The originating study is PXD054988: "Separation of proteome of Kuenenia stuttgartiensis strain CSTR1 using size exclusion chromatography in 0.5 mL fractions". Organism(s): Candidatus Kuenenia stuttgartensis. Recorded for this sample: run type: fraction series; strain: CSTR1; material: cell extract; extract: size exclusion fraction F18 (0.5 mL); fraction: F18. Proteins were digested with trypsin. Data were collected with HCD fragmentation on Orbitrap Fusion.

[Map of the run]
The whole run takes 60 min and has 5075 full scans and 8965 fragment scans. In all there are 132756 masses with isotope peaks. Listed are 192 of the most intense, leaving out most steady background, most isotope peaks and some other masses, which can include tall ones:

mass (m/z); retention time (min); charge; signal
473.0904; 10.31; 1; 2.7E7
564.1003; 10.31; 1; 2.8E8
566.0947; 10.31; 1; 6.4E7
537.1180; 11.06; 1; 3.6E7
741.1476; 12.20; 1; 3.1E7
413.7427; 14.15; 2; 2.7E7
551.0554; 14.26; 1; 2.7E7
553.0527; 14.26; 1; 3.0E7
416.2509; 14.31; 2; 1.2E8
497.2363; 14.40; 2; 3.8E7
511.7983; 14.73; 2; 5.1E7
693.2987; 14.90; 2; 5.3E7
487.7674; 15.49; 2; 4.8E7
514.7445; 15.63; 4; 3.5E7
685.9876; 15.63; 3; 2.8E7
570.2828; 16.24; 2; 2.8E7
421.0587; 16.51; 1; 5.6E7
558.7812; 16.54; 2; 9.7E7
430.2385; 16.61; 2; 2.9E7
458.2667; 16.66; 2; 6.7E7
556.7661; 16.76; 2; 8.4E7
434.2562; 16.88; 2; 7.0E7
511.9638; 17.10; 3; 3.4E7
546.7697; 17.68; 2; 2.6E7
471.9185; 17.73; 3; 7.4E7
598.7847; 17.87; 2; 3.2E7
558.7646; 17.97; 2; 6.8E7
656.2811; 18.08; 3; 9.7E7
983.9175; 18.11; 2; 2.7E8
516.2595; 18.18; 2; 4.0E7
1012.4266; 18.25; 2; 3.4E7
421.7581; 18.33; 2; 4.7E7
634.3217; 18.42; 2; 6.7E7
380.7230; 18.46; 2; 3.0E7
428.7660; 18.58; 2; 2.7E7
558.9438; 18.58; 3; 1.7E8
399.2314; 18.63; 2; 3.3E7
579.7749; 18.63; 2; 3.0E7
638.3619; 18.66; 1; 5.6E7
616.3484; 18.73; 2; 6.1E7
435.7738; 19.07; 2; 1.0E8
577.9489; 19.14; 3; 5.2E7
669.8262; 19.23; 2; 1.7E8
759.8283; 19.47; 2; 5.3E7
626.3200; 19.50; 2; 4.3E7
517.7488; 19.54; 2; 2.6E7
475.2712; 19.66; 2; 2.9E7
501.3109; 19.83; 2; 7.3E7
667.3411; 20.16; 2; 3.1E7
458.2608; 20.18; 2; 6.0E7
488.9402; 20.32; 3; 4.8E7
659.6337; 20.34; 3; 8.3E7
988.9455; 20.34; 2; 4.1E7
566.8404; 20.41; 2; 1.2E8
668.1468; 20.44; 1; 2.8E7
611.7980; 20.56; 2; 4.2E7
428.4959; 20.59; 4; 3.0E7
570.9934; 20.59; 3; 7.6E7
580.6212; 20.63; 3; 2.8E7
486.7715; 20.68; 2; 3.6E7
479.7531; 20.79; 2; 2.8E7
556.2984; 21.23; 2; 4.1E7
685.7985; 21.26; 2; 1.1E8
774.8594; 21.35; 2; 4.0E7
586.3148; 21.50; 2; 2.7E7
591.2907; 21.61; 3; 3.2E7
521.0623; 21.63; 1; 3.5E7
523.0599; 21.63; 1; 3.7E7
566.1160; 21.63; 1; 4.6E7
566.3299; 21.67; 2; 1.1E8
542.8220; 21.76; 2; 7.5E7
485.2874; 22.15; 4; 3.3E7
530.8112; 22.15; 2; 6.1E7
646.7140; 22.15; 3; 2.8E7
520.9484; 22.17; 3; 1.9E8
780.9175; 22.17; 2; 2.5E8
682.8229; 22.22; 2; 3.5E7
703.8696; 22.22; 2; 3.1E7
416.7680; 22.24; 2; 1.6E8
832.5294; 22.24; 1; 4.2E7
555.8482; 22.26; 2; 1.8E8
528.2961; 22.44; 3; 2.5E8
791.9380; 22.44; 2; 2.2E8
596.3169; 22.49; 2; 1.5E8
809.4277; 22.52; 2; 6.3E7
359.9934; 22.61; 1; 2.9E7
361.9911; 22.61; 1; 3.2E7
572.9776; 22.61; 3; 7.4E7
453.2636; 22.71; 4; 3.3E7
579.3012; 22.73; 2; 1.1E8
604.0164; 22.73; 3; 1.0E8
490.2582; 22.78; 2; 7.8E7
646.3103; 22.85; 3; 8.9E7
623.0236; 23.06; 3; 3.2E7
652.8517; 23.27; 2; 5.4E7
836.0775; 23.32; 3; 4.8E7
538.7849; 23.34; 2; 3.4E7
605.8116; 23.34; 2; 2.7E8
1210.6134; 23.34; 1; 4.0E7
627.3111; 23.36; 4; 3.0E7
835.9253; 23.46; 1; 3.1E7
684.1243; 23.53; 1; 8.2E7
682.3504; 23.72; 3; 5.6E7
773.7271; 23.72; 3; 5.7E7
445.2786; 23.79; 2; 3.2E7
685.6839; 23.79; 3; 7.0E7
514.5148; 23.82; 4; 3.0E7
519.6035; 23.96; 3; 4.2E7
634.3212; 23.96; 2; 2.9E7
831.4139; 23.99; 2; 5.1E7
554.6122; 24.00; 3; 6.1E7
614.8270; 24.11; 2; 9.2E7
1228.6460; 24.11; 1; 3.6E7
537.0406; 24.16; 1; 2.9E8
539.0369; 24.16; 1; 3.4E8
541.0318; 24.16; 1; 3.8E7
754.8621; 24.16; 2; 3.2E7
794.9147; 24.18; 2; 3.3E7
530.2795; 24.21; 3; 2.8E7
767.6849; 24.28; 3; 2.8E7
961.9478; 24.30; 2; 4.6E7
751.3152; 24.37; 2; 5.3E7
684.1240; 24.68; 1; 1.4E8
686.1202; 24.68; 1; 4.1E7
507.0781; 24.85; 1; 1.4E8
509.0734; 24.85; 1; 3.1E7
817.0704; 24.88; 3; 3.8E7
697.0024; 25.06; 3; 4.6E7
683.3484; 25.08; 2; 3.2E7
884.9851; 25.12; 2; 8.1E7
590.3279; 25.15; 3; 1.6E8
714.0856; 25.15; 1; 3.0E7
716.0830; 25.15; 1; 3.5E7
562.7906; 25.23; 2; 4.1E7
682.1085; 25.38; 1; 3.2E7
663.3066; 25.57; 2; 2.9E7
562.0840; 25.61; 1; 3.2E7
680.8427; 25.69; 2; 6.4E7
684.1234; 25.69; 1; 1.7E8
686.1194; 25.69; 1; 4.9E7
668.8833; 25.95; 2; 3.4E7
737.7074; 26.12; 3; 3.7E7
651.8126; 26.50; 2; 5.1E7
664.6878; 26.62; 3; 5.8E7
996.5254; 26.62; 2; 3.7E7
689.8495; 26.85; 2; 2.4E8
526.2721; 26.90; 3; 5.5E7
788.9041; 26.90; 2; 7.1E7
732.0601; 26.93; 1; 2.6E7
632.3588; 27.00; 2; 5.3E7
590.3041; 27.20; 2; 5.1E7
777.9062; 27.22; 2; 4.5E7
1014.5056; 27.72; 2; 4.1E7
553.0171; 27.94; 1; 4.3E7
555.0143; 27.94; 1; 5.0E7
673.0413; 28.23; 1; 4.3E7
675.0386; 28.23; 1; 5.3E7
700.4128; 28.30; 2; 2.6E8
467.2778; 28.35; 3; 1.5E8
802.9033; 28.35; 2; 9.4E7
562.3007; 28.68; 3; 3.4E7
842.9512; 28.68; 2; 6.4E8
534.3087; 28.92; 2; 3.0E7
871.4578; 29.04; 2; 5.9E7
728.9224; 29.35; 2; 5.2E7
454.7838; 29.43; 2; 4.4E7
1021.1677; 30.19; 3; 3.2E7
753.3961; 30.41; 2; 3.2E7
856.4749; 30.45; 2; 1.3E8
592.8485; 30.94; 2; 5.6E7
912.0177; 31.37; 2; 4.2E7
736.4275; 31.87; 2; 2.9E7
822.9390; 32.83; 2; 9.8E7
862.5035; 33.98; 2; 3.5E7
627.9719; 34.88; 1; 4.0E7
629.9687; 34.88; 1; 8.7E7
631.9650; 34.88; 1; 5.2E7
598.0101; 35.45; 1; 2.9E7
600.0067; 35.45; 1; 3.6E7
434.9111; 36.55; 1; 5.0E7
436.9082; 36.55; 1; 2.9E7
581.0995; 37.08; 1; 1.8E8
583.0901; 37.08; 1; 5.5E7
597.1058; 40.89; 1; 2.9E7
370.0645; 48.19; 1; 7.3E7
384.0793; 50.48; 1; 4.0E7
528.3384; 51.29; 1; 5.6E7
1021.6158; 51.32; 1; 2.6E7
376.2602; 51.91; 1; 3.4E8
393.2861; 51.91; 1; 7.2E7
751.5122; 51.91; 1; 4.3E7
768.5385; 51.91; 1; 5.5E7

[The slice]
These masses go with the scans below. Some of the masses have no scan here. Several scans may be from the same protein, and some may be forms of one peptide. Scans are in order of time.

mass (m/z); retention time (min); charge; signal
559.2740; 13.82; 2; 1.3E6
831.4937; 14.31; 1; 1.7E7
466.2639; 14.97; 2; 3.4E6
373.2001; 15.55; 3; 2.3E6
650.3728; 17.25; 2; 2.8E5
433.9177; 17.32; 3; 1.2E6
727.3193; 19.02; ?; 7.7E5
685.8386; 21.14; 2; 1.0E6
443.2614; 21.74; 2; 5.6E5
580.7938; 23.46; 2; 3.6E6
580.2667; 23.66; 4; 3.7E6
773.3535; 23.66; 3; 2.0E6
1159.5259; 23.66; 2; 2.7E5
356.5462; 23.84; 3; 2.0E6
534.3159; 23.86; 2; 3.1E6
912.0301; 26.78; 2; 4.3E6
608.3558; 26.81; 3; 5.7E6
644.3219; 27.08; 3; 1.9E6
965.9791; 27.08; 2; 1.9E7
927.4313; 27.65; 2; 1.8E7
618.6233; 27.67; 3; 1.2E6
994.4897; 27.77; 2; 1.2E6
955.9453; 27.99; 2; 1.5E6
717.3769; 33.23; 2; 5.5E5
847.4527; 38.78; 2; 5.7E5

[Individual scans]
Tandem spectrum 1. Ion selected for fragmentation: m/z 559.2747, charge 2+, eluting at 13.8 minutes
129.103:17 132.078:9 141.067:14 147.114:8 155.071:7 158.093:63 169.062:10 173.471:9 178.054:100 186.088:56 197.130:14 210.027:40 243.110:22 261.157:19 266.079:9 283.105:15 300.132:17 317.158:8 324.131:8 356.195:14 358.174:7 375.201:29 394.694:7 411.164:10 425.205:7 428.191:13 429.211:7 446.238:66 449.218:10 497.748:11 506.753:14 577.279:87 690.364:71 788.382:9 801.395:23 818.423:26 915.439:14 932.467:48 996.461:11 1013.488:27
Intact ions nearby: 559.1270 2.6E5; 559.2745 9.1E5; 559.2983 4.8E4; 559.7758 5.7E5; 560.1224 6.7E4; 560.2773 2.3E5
First choice: NANQLMANNK, almost certain, 99%
Protein: Putative phosphoglucomutase (pgm, A0A6G7GY81, Kuenenia stuttgartiensis)
Annotated peaks: y1 at 147.11, y2 at 261.16, y3 at 375.20, y4 at 446.24, y5 at 577.28, y6 at 690.36, y7 at 818.42, y8 at 932.47, b2 at 186.09, b3 at 300.13, b4 at 428.19, y1-H2O at 129.10, y3-NH3 at 358.17, y4-NH3 at 429.21, y7-NH3 at 801.40, y8-NH3 at 915.44, b2-NH3 at 169.06, b3-NH3 at 283.11, b4-NH3 at 411.16, a2 at 158.09, NQ internal at 243.11, NQL internal at 356.20

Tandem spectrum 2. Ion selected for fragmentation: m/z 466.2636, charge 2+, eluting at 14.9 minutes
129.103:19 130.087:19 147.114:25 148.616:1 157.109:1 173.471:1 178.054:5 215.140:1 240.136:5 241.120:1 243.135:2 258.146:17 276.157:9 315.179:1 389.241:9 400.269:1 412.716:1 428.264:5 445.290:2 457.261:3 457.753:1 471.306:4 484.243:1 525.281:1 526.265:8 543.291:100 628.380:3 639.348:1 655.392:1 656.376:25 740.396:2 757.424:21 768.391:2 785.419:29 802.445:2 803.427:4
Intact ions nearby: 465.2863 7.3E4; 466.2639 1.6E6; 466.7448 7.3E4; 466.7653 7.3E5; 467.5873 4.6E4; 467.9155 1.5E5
First choice: RGTLDIEK, almost certain, 99%
Protein: Putative phosphoglucomutase (pgm, A0A6G7GY81, Kuenenia stuttgartiensis)
Annotated peaks: y1 at 147.11, y2 at 276.16, y3 at 389.24, b3 at 315.18, b4 at 428.26, b5 at 543.29, b6 at 656.38, b7 at 785.42, y1-H2O at 129.10, y1-NH3 at 130.09, y2-H2O at 258.15, b5-H2O at 525.28, b5-NH3 at 526.27, b6-NH3 at 639.35, b7-NH3 at 768.39, a4 at 400.27, a6 at 628.38, a7 at 757.42, precursor-H2O²⁺ at 457.26, precursor-NH3²⁺ at 457.75, TL internal at 215.14, IE internal at 243.14

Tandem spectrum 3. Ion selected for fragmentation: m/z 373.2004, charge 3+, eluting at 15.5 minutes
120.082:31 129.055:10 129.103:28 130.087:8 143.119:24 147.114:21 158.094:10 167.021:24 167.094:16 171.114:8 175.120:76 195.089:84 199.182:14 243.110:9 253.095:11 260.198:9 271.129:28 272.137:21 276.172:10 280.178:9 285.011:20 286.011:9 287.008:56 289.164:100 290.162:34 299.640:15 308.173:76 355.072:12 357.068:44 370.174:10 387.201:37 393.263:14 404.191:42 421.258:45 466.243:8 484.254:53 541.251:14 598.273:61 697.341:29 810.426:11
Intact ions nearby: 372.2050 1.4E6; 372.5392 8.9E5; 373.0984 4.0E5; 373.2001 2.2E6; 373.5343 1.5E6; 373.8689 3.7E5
First choice: HGIIVGHDNR, almost certain, 99%
Protein: Putative phosphoglucomutase (pgm, A0A6G7GY81, Kuenenia stuttgartiensis)
Annotated peaks: y1 at 175.12, y2 at 289.16, y3 at 404.19, y4 at 541.25, y4²⁺ at 271.13, y5 at 598.27, y5²⁺ at 299.64, y6 at 697.34, y7 at 810.43, b2 at 195.09, b3 at 308.17, b4 at 421.26, y1-NH3 at 158.09, y2-NH3 at 272.14, b3-H2O at 290.16, a2 at 167.09, a3 at 280.18, a4 at 393.26, GI-CO internal at 143.12, GI internal at 171.11, HD internal at 253.10

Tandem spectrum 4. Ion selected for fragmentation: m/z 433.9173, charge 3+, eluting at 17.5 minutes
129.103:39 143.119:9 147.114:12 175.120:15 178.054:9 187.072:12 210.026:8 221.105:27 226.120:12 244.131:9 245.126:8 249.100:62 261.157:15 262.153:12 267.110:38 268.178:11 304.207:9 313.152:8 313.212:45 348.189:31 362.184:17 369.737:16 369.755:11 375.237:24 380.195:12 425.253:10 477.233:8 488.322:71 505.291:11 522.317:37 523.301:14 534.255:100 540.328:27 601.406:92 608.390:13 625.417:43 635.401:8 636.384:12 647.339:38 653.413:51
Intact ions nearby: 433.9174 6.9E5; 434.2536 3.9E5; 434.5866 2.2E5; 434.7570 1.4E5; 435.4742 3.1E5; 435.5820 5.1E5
First choice: KRPASILGESNK, almost certain, 99%
Protein: Putative phosphoglucomutase (pgm, A0A6G7GY81, Kuenenia stuttgartiensis)
Annotated peaks: y1 at 147.11, y2 at 261.16, y3 at 348.19, y4 at 477.23, y5 at 534.26, y6 at 647.34, b5 at 540.33, b6 at 653.41, y1-H2O at 129.10, y2-NH3 at 244.13, b2-NH3 at 268.18, b5-H2O at 522.32, b5-NH3 at 523.30, b5-NH3²⁺ at 262.15, b6-H2O at 635.40, b6-NH3 at 636.38, b7-NH3²⁺ at 375.24, a6 at 625.42, GE internal at 187.07

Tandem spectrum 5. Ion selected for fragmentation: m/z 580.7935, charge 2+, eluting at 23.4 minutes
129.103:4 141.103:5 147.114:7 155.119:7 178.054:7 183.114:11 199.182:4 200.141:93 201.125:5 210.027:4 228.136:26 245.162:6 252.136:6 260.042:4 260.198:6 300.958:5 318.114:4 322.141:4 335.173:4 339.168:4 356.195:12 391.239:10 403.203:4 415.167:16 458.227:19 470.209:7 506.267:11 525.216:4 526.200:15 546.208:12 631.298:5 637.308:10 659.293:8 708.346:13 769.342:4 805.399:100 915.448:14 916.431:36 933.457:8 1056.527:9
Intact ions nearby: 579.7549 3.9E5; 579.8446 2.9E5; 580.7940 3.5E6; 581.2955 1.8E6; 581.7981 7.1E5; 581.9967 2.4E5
First choice: NIQPAMDMLK, almost certain, 99%
Protein: Putative phosphoglucomutase (pgm, A0A6G7GY81, Kuenenia stuttgartiensis)
Annotated peaks: y1 at 147.11, y2 at 260.20, y3 at 391.24, y4 at 506.27, y5 at 637.31, y6 at 708.35, y7 at 805.40, y7²⁺ at 403.20, y8 at 933.46, b2 at 228.14, b3 at 356.20, y1-H2O at 129.10, y8-H2O at 915.45, y8-NH3 at 916.43, y8-H2O²⁺ at 458.23, b3-NH3 at 339.17, a2 at 200.14, AMD internal at 318.11, PAMD internal at 415.17, PAMDM internal at 546.21, PAMDML internal at 659.29

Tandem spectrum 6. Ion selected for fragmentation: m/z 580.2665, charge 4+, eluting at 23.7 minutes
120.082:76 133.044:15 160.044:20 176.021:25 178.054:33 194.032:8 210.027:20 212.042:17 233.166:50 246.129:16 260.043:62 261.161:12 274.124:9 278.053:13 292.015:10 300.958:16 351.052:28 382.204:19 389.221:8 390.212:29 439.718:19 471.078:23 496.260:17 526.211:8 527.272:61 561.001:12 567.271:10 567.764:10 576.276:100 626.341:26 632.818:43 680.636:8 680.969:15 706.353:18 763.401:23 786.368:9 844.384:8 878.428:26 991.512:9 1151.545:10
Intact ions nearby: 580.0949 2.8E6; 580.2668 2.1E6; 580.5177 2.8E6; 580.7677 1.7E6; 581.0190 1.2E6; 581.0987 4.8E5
First choice: FIQNEDC[+57.0215]FIC[+57.0215]IDHVHGASR, almost certain, 99%
Protein: Putative phosphoglucomutase (pgm, A0A6G7GY81, Kuenenia stuttgartiensis)
Annotated peaks: y4 at 390.21, y5 at 527.27, y6 at 626.34, y7 at 763.40, y7²⁺ at 382.20, y8 at 878.43, y8²⁺ at 439.72, y9 at 991.51, y9²⁺ at 496.26, y10 at 1151.55, y10²⁺ at 576.28, y11²⁺ at 632.82, y12²⁺ at 706.35, y13²⁺ at 786.37, b2 at 261.16, b3 at 389.22, y10-H2O²⁺ at 567.27, y10-NH3²⁺ at 567.76, a2 at 233.17, IC[+57.0215]-CO internal at 246.13, IC[+57.0215] internal at 274.12, C[+57.0215]IDH internal at 526.21, immonium F at 120.08, immonium C(cam) at 133.04

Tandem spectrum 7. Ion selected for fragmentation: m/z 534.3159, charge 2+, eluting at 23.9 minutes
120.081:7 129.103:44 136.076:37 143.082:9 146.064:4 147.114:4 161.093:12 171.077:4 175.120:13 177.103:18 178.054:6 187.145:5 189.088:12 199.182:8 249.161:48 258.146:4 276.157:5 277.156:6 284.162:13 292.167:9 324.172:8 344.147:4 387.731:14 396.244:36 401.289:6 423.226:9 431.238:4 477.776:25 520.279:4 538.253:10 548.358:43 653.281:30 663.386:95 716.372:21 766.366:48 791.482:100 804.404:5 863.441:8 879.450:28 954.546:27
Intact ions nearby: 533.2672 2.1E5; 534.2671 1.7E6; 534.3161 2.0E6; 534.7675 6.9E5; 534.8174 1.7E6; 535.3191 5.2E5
First choice: LYKDFLLR, almost certain, 99%
Protein: Putative phosphoglucomutase (pgm, A0A6G7GY81, Kuenenia stuttgartiensis)
Annotated peaks: y1 at 175.12, y3 at 401.29, y4 at 548.36, y5 at 663.39, y6 at 791.48, y6²⁺ at 396.24, y7 at 954.55, y7²⁺ at 477.78, b2 at 277.16, b4 at 520.28, y6-NH3²⁺ at 387.73, a2 at 249.16, YK internal at 292.17, immonium F at 120.08, immonium Y at 136.08

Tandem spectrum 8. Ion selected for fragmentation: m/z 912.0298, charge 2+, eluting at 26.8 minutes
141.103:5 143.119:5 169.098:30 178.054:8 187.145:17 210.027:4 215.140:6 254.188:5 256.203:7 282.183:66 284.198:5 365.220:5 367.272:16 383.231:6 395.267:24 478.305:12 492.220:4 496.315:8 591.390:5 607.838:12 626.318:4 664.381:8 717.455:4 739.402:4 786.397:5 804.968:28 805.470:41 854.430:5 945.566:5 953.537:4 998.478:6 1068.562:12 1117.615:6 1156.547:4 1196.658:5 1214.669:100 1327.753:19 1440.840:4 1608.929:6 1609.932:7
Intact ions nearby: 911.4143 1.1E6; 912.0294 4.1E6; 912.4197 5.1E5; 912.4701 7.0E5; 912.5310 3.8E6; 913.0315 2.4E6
First choice: TIPAILPGDVEKIDTIK, highly likely, 90%
Protein: Putative phosphoglucomutase (pgm, A0A6G7GY81, Kuenenia stuttgartiensis)
Annotated peaks: y6 at 717.46, y8 at 945.57, y10 at 1117.62, y11 at 1214.67, y11²⁺ at 607.84, y12 at 1327.75, y12²⁺ at 664.38, y13 at 1440.84, y15 at 1608.93, y15²⁺ at 804.97, b2 at 215.14, b4 at 383.23, b5 at 496.32, y11-H2O at 1196.66, b4-H2O at 365.22, b5-H2O at 478.31, b6-H2O at 591.39, a2 at 187.15, a3 at 284.20, PA-CO internal at 141.10, PA internal at 169.10, IPA internal at 282.18, IPAI internal at 395.27, PGDVEK internal at 626.32, y15²⁺ 13C at 805.47, y15 13C at 1609.93

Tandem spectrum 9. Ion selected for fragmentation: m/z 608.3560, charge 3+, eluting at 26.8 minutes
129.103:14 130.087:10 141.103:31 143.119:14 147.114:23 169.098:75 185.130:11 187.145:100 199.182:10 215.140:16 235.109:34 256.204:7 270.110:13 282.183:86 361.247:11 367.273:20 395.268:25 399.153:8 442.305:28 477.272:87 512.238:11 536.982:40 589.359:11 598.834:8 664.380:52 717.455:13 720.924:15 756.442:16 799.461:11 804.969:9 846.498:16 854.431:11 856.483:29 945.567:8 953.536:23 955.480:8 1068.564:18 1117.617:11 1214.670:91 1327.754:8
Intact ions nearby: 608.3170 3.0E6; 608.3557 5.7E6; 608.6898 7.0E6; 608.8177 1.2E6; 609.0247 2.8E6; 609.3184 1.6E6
The same neutral mass as scan 8, at another charge and at about the same time. The peaks in common include scan 8's b2, y6, y8, y10, y11, y12, y12²⁺ and y15²⁺.
First choice: TIPAILPGDVEKIDTIK, almost certain, 99%
Protein: Putative phosphoglucomutase (pgm, A0A6G7GY81, Kuenenia stuttgartiensis)
Annotated peaks: y1 at 147.11, y3 at 361.25, y5 at 589.36, y6 at 717.46, y7 at 846.50, y8 at 945.57, y10 at 1117.62, y11 at 1214.67, y12 at 1327.75, y12²⁺ at 664.38, y13²⁺ at 720.92, y14²⁺ at 756.44, y15²⁺ at 804.97, y15³⁺ at 536.98, b2 at 215.14, y1-H2O at 129.10, y1-NH3 at 130.09, y11-H2O²⁺ at 598.83, a2 at 187.15, PA-CO internal at 141.10, PA internal at 169.10, AI internal at 185.13, PGD internal at 270.11, IPA internal at 282.18, IPAI internal at 395.27

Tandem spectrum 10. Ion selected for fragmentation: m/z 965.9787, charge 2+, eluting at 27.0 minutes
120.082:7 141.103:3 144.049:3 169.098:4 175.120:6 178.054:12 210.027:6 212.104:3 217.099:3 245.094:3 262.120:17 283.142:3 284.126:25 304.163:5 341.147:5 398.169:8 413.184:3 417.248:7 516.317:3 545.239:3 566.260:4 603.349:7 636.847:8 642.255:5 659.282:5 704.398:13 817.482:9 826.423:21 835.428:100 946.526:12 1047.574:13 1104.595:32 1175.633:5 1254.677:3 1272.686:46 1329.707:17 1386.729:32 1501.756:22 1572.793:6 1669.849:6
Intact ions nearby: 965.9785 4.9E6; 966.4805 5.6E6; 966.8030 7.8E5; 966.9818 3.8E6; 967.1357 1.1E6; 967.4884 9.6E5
First choice: FNPADGGPAGTEITSVIER, almost certain, 99%
Protein: Putative phosphoglucomutase (pgm, A0A6G7GY81, Kuenenia stuttgartiensis)
Annotated peaks: y1 at 175.12, y2 at 304.16, y3 at 417.25, y4 at 516.32, y5 at 603.35, y6 at 704.40, y7 at 817.48, y8 at 946.53, y9 at 1047.57, y10 at 1104.60, y11 at 1175.63, y12 at 1272.69, y12²⁺ at 636.85, y13 at 1329.71, y14 at 1386.73, y15 at 1501.76, y16 at 1572.79, y17 at 1669.85, y17²⁺ at 835.43, b2 at 262.12, b5 at 545.24, b7 at 659.28, y12-H2O at 1254.68, y17-H2O²⁺ at 826.42, b2-NH3 at 245.09, b4-NH3 at 413.18, b7-NH3 at 642.26, PA-CO internal at 141.10, PA internal at 169.10, NP internal at 212.10, NPA internal at 283.14, PAD internal at 284.13, PADG internal at 341.15, NPAD internal at 398.17, immonium F at 120.08

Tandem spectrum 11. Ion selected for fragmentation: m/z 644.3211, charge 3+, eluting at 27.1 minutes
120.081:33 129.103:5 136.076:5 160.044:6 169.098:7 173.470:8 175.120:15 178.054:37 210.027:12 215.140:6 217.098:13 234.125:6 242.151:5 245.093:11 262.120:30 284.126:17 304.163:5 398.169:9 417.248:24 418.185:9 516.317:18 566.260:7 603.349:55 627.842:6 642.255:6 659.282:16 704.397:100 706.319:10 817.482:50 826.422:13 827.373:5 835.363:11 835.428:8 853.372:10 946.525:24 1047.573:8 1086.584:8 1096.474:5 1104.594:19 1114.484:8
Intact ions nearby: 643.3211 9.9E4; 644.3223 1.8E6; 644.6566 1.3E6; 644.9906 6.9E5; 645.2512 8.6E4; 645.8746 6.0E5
The same neutral mass as scan 10, in a different charge state and at about the same time. Shared peaks include that scan's y4, y5, y6, y7, y8, y9, y10 and y17²⁺.
First choice: FNPADGGPAGTEITSVIER, almost certain, 99%
Protein: Putative phosphoglucomutase (pgm, A0A6G7GY81, Kuenenia stuttgartiensis)
Annotated peaks: y1 at 175.12, y2 at 304.16, y3 at 417.25, y4 at 516.32, y5 at 603.35, y6 at 704.40, y7 at 817.48, y8 at 946.53, y9 at 1047.57, y10 at 1104.59, y17²⁺ at 835.43, b2 at 262.12, b7 at 659.28, b9 at 827.37, b12 at 1114.48, y10-H2O at 1086.58, y12-H2O²⁺ at 627.84, y17-H2O²⁺ at 826.42, b2-NH3 at 245.09, b7-NH3 at 642.26, b12-H2O at 1096.47, a2 at 234.13, PA internal at 169.10, IT internal at 215.14, PAD internal at 284.13, NPAD internal at 398.17, immonium F at 120.08

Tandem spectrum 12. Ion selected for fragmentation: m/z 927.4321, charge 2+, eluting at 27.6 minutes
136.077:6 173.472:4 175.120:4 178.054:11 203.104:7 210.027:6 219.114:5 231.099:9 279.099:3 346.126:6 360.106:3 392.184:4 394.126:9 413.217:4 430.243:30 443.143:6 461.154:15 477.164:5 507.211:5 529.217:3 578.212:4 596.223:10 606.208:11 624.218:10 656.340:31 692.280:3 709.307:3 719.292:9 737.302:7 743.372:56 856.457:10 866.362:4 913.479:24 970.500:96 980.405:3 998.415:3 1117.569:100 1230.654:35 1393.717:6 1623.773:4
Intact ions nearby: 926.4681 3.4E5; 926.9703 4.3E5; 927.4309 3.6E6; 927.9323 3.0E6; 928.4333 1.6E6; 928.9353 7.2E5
First choice: TEDDYLFGGISPEPSAR, almost certain, 99%
Protein: Putative phosphoglucomutase (pgm, A0A6G7GY81, Kuenenia stuttgartiensis)
Annotated peaks: y1 at 175.12, y4 at 430.24, y6 at 656.34, y7 at 743.37, y8 at 856.46, y9 at 913.48, y10 at 970.50, y11 at 1117.57, y12 at 1230.65, y13 at 1393.72, y15 at 1623.77, b2 at 231.10, b3 at 346.13, b4 at 461.15, b5 at 624.22, b6 at 737.30, b9 at 998.42, y4-NH3 at 413.22, b4-H2O at 443.14, b5-H2O at 606.21, b6-H2O at 719.29, b7-H2O at 866.36, b9-H2O at 980.41, a2 at 203.10, a5 at 596.22, a6 at 709.31, DY internal at 279.10, EDD internal at 360.11, DYL internal at 392.18, DDY internal at 394.13, DDYL internal at 507.21, immonium Y at 136.08

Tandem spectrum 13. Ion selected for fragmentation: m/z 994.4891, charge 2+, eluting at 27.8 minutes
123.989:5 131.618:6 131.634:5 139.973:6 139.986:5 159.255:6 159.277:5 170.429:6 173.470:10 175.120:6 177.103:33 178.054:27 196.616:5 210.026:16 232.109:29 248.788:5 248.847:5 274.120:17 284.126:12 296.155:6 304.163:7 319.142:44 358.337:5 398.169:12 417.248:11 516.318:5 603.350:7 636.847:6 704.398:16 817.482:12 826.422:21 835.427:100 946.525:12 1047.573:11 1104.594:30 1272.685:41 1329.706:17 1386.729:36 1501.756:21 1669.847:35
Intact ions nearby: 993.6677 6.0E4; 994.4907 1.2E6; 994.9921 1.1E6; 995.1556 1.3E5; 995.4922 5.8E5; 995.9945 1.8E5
Against scan 10, the neutral mass is about 57.02 Da heavier. The peaks in common include that scan's y10, y12, y12²⁺, y13, y14, y15, y17 and y17²⁺. Moved by the same mass: scan 10's b2 to 319.14.
First choice: [+57.0215]-FNPADGGPAGTEITSVIER, about even, 60%
Protein: Putative phosphoglucomutase (pgm, A0A6G7GY81, Kuenenia stuttgartiensis), if the peptide is right
Annotated peaks: y1 at 175.12, y2 at 304.16, y3 at 417.25, y4 at 516.32, y5 at 603.35, y6 at 704.40, y7 at 817.48, y8 at 946.53, y9 at 1047.57, y10 at 1104.59, y12 at 1272.69, y12²⁺ at 636.85, y13 at 1329.71, y14 at 1386.73, y15 at 1501.76, y17 at 1669.85, y17²⁺ at 835.43, b2 at 319.14, y17-H2O²⁺ at 826.42, a1 at 177.10, PAD internal at 284.13, NPAD internal at 398.17

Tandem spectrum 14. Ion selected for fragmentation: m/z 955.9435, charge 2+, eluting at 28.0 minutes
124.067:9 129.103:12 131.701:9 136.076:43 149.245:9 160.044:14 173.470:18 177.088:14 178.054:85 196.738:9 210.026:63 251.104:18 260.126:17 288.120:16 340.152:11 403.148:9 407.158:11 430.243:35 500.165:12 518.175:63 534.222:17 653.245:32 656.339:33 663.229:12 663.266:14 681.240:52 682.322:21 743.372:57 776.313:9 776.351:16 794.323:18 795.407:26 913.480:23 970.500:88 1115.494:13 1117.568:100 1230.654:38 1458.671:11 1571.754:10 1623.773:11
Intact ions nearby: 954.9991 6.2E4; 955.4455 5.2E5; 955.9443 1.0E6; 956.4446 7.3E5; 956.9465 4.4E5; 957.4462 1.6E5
Relative to scan 12, this peptide measures about 57.02 Da heavier. Shared peaks include scan 12's y4, y6, y7, y9, y10, y11, y12 and y15. Shifted by that mass: scan 12's b2 to 288.12, b3 to 403.15, b4 to 518.18, b5 to 681.24, b6 to 794.32.
First choice: [+57.0215]-TEDDYLFGGISPEPSAR, about even, 50% / TE[+57.0215]DDYLFGGISPEPSAR, less likely, 15%
Too few site-determining ions to place the modification firmly.
Protein: Putative phosphoglucomutase (pgm, A0A6G7GY81, Kuenenia stuttgartiensis), if the peptide is right
Annotated peaks (top candidate): y4 at 430.24, y6 at 656.34, y7 at 743.37, y9 at 913.48, y10 at 970.50, y11 at 1117.57, y12 at 1230.65, y15 at 1623.77, b2 at 288.12, b3 at 403.15, b4 at 518.18, b5 at 681.24, b6 at 794.32, b4-H2O at 500.17, b5-H2O at 663.23, b6-H2O at 776.31, a2 at 260.13, a5 at 653.25, immonium Y at 136.08

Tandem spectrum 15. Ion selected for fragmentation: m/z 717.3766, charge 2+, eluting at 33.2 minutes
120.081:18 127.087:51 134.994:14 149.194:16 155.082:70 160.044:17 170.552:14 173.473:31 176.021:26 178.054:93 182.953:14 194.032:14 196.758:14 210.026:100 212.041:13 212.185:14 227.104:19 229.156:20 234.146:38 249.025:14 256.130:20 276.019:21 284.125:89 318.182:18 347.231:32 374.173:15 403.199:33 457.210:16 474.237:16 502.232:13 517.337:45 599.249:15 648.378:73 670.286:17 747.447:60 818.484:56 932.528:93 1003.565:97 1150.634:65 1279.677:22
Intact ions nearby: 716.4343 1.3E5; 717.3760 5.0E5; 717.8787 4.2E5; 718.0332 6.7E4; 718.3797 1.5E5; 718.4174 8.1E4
First choice: GPEFANAVMGLLSK, almost certain, 99%
Protein: Putative phosphoglucomutase (pgm, A0A6G7GY81, Kuenenia stuttgartiensis)
Annotated peaks: y2 at 234.15, y3 at 347.23, y5 at 517.34, y6 at 648.38, y7 at 747.45, y8 at 818.48, y9 at 932.53, y10 at 1003.57, y11 at 1150.63, y12 at 1279.68, b2 at 155.08, b3 at 284.13, b5 at 502.23, b6-NH3 at 599.25, b7-NH3 at 670.29, a2 at 127.09, a3 at 256.13, a5 at 474.24, PE internal at 227.10, PEF internal at 374.17, immonium F at 120.08

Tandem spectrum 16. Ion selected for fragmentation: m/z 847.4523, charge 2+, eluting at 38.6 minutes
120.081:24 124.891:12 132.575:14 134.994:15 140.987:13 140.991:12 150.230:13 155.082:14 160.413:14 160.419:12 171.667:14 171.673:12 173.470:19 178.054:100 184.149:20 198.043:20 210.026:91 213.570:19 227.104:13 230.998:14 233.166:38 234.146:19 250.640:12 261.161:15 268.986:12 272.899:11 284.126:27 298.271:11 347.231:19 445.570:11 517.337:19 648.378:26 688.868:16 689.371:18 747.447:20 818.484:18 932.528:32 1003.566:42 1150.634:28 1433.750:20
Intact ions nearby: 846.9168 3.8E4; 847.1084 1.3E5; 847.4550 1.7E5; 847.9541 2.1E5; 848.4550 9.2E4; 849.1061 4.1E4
Compared with scan 15, this peptide measures about 260.15 Da heavier. Recurring here: that scan's y3, y5, y6, y7, y8, y9, y10 and y11.
First choice: FLGPEFANAVMGLLSK, almost certain, 99%
Protein: Putative phosphoglucomutase (pgm, A0A6G7GY81, Kuenenia stuttgartiensis)
Annotated peaks: y2 at 234.15, y3 at 347.23, y5 at 517.34, y6 at 648.38, y7 at 747.45, y8 at 818.48, y9 at 932.53, y10 at 1003.57, y11 at 1150.63, y13²⁺ at 688.87, y14 at 1433.75, b2 at 261.16, a2 at 233.17, GPE internal at 284.13, immonium F at 120.08, y13²⁺ 13C at 689.37

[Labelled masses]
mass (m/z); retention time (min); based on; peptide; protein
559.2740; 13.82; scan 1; NANQLMANNK; pgm
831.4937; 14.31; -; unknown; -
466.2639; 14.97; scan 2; RGTLDIEK; pgm
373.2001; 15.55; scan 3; HGIIVGHDNR; pgm
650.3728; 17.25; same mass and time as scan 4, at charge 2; KRPASILGESNK; pgm
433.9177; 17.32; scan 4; KRPASILGESNK; pgm
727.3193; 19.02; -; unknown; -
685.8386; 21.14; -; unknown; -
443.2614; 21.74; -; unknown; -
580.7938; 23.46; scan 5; NIQPAMDMLK; pgm
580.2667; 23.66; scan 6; FIQNEDC[+57.0215]FIC[+57.0215]IDHVHGASR; pgm
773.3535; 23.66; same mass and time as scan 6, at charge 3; FIQNEDC[+57.0215]FIC[+57.0215]IDHVHGASR; pgm
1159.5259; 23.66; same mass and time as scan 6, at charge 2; FIQNEDC[+57.0215]FIC[+57.0215]IDHVHGASR; pgm
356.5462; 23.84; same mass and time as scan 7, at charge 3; LYKDFLLR; pgm
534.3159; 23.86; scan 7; LYKDFLLR; pgm
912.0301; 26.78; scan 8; TIPAILPGDVEKIDTIK; pgm
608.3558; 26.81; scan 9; TIPAILPGDVEKIDTIK; pgm
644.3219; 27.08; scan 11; FNPADGGPAGTEITSVIER; pgm
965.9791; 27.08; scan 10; FNPADGGPAGTEITSVIER; pgm
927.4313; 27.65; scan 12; TEDDYLFGGISPEPSAR; pgm
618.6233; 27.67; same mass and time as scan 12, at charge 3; TEDDYLFGGISPEPSAR; pgm
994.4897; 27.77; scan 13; [+57.0215]-FNPADGGPAGTEITSVIER (uncertain); pgm, if the peptide is right
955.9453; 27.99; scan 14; [+57.0215]-TEDDYLFGGISPEPSAR (uncertain); pgm, if the peptide is right
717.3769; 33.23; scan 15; GPEFANAVMGLLSK; pgm
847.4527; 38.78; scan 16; FLGPEFANAVMGLLSK; pgm

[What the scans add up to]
- Scans 1, 2, 3, 4, 5, 6, 7, 8, 9, 10, 11, 12, 15 and 16: 12 peptides of Putative phosphoglucomutase (pgm, A0A6G7GY81, Kuenenia stuttgartiensis). These scans cover residues 97-122, 167-228, 232-262 and 268-294 of its 543 residues. Scans 13 and 14 may belong here too.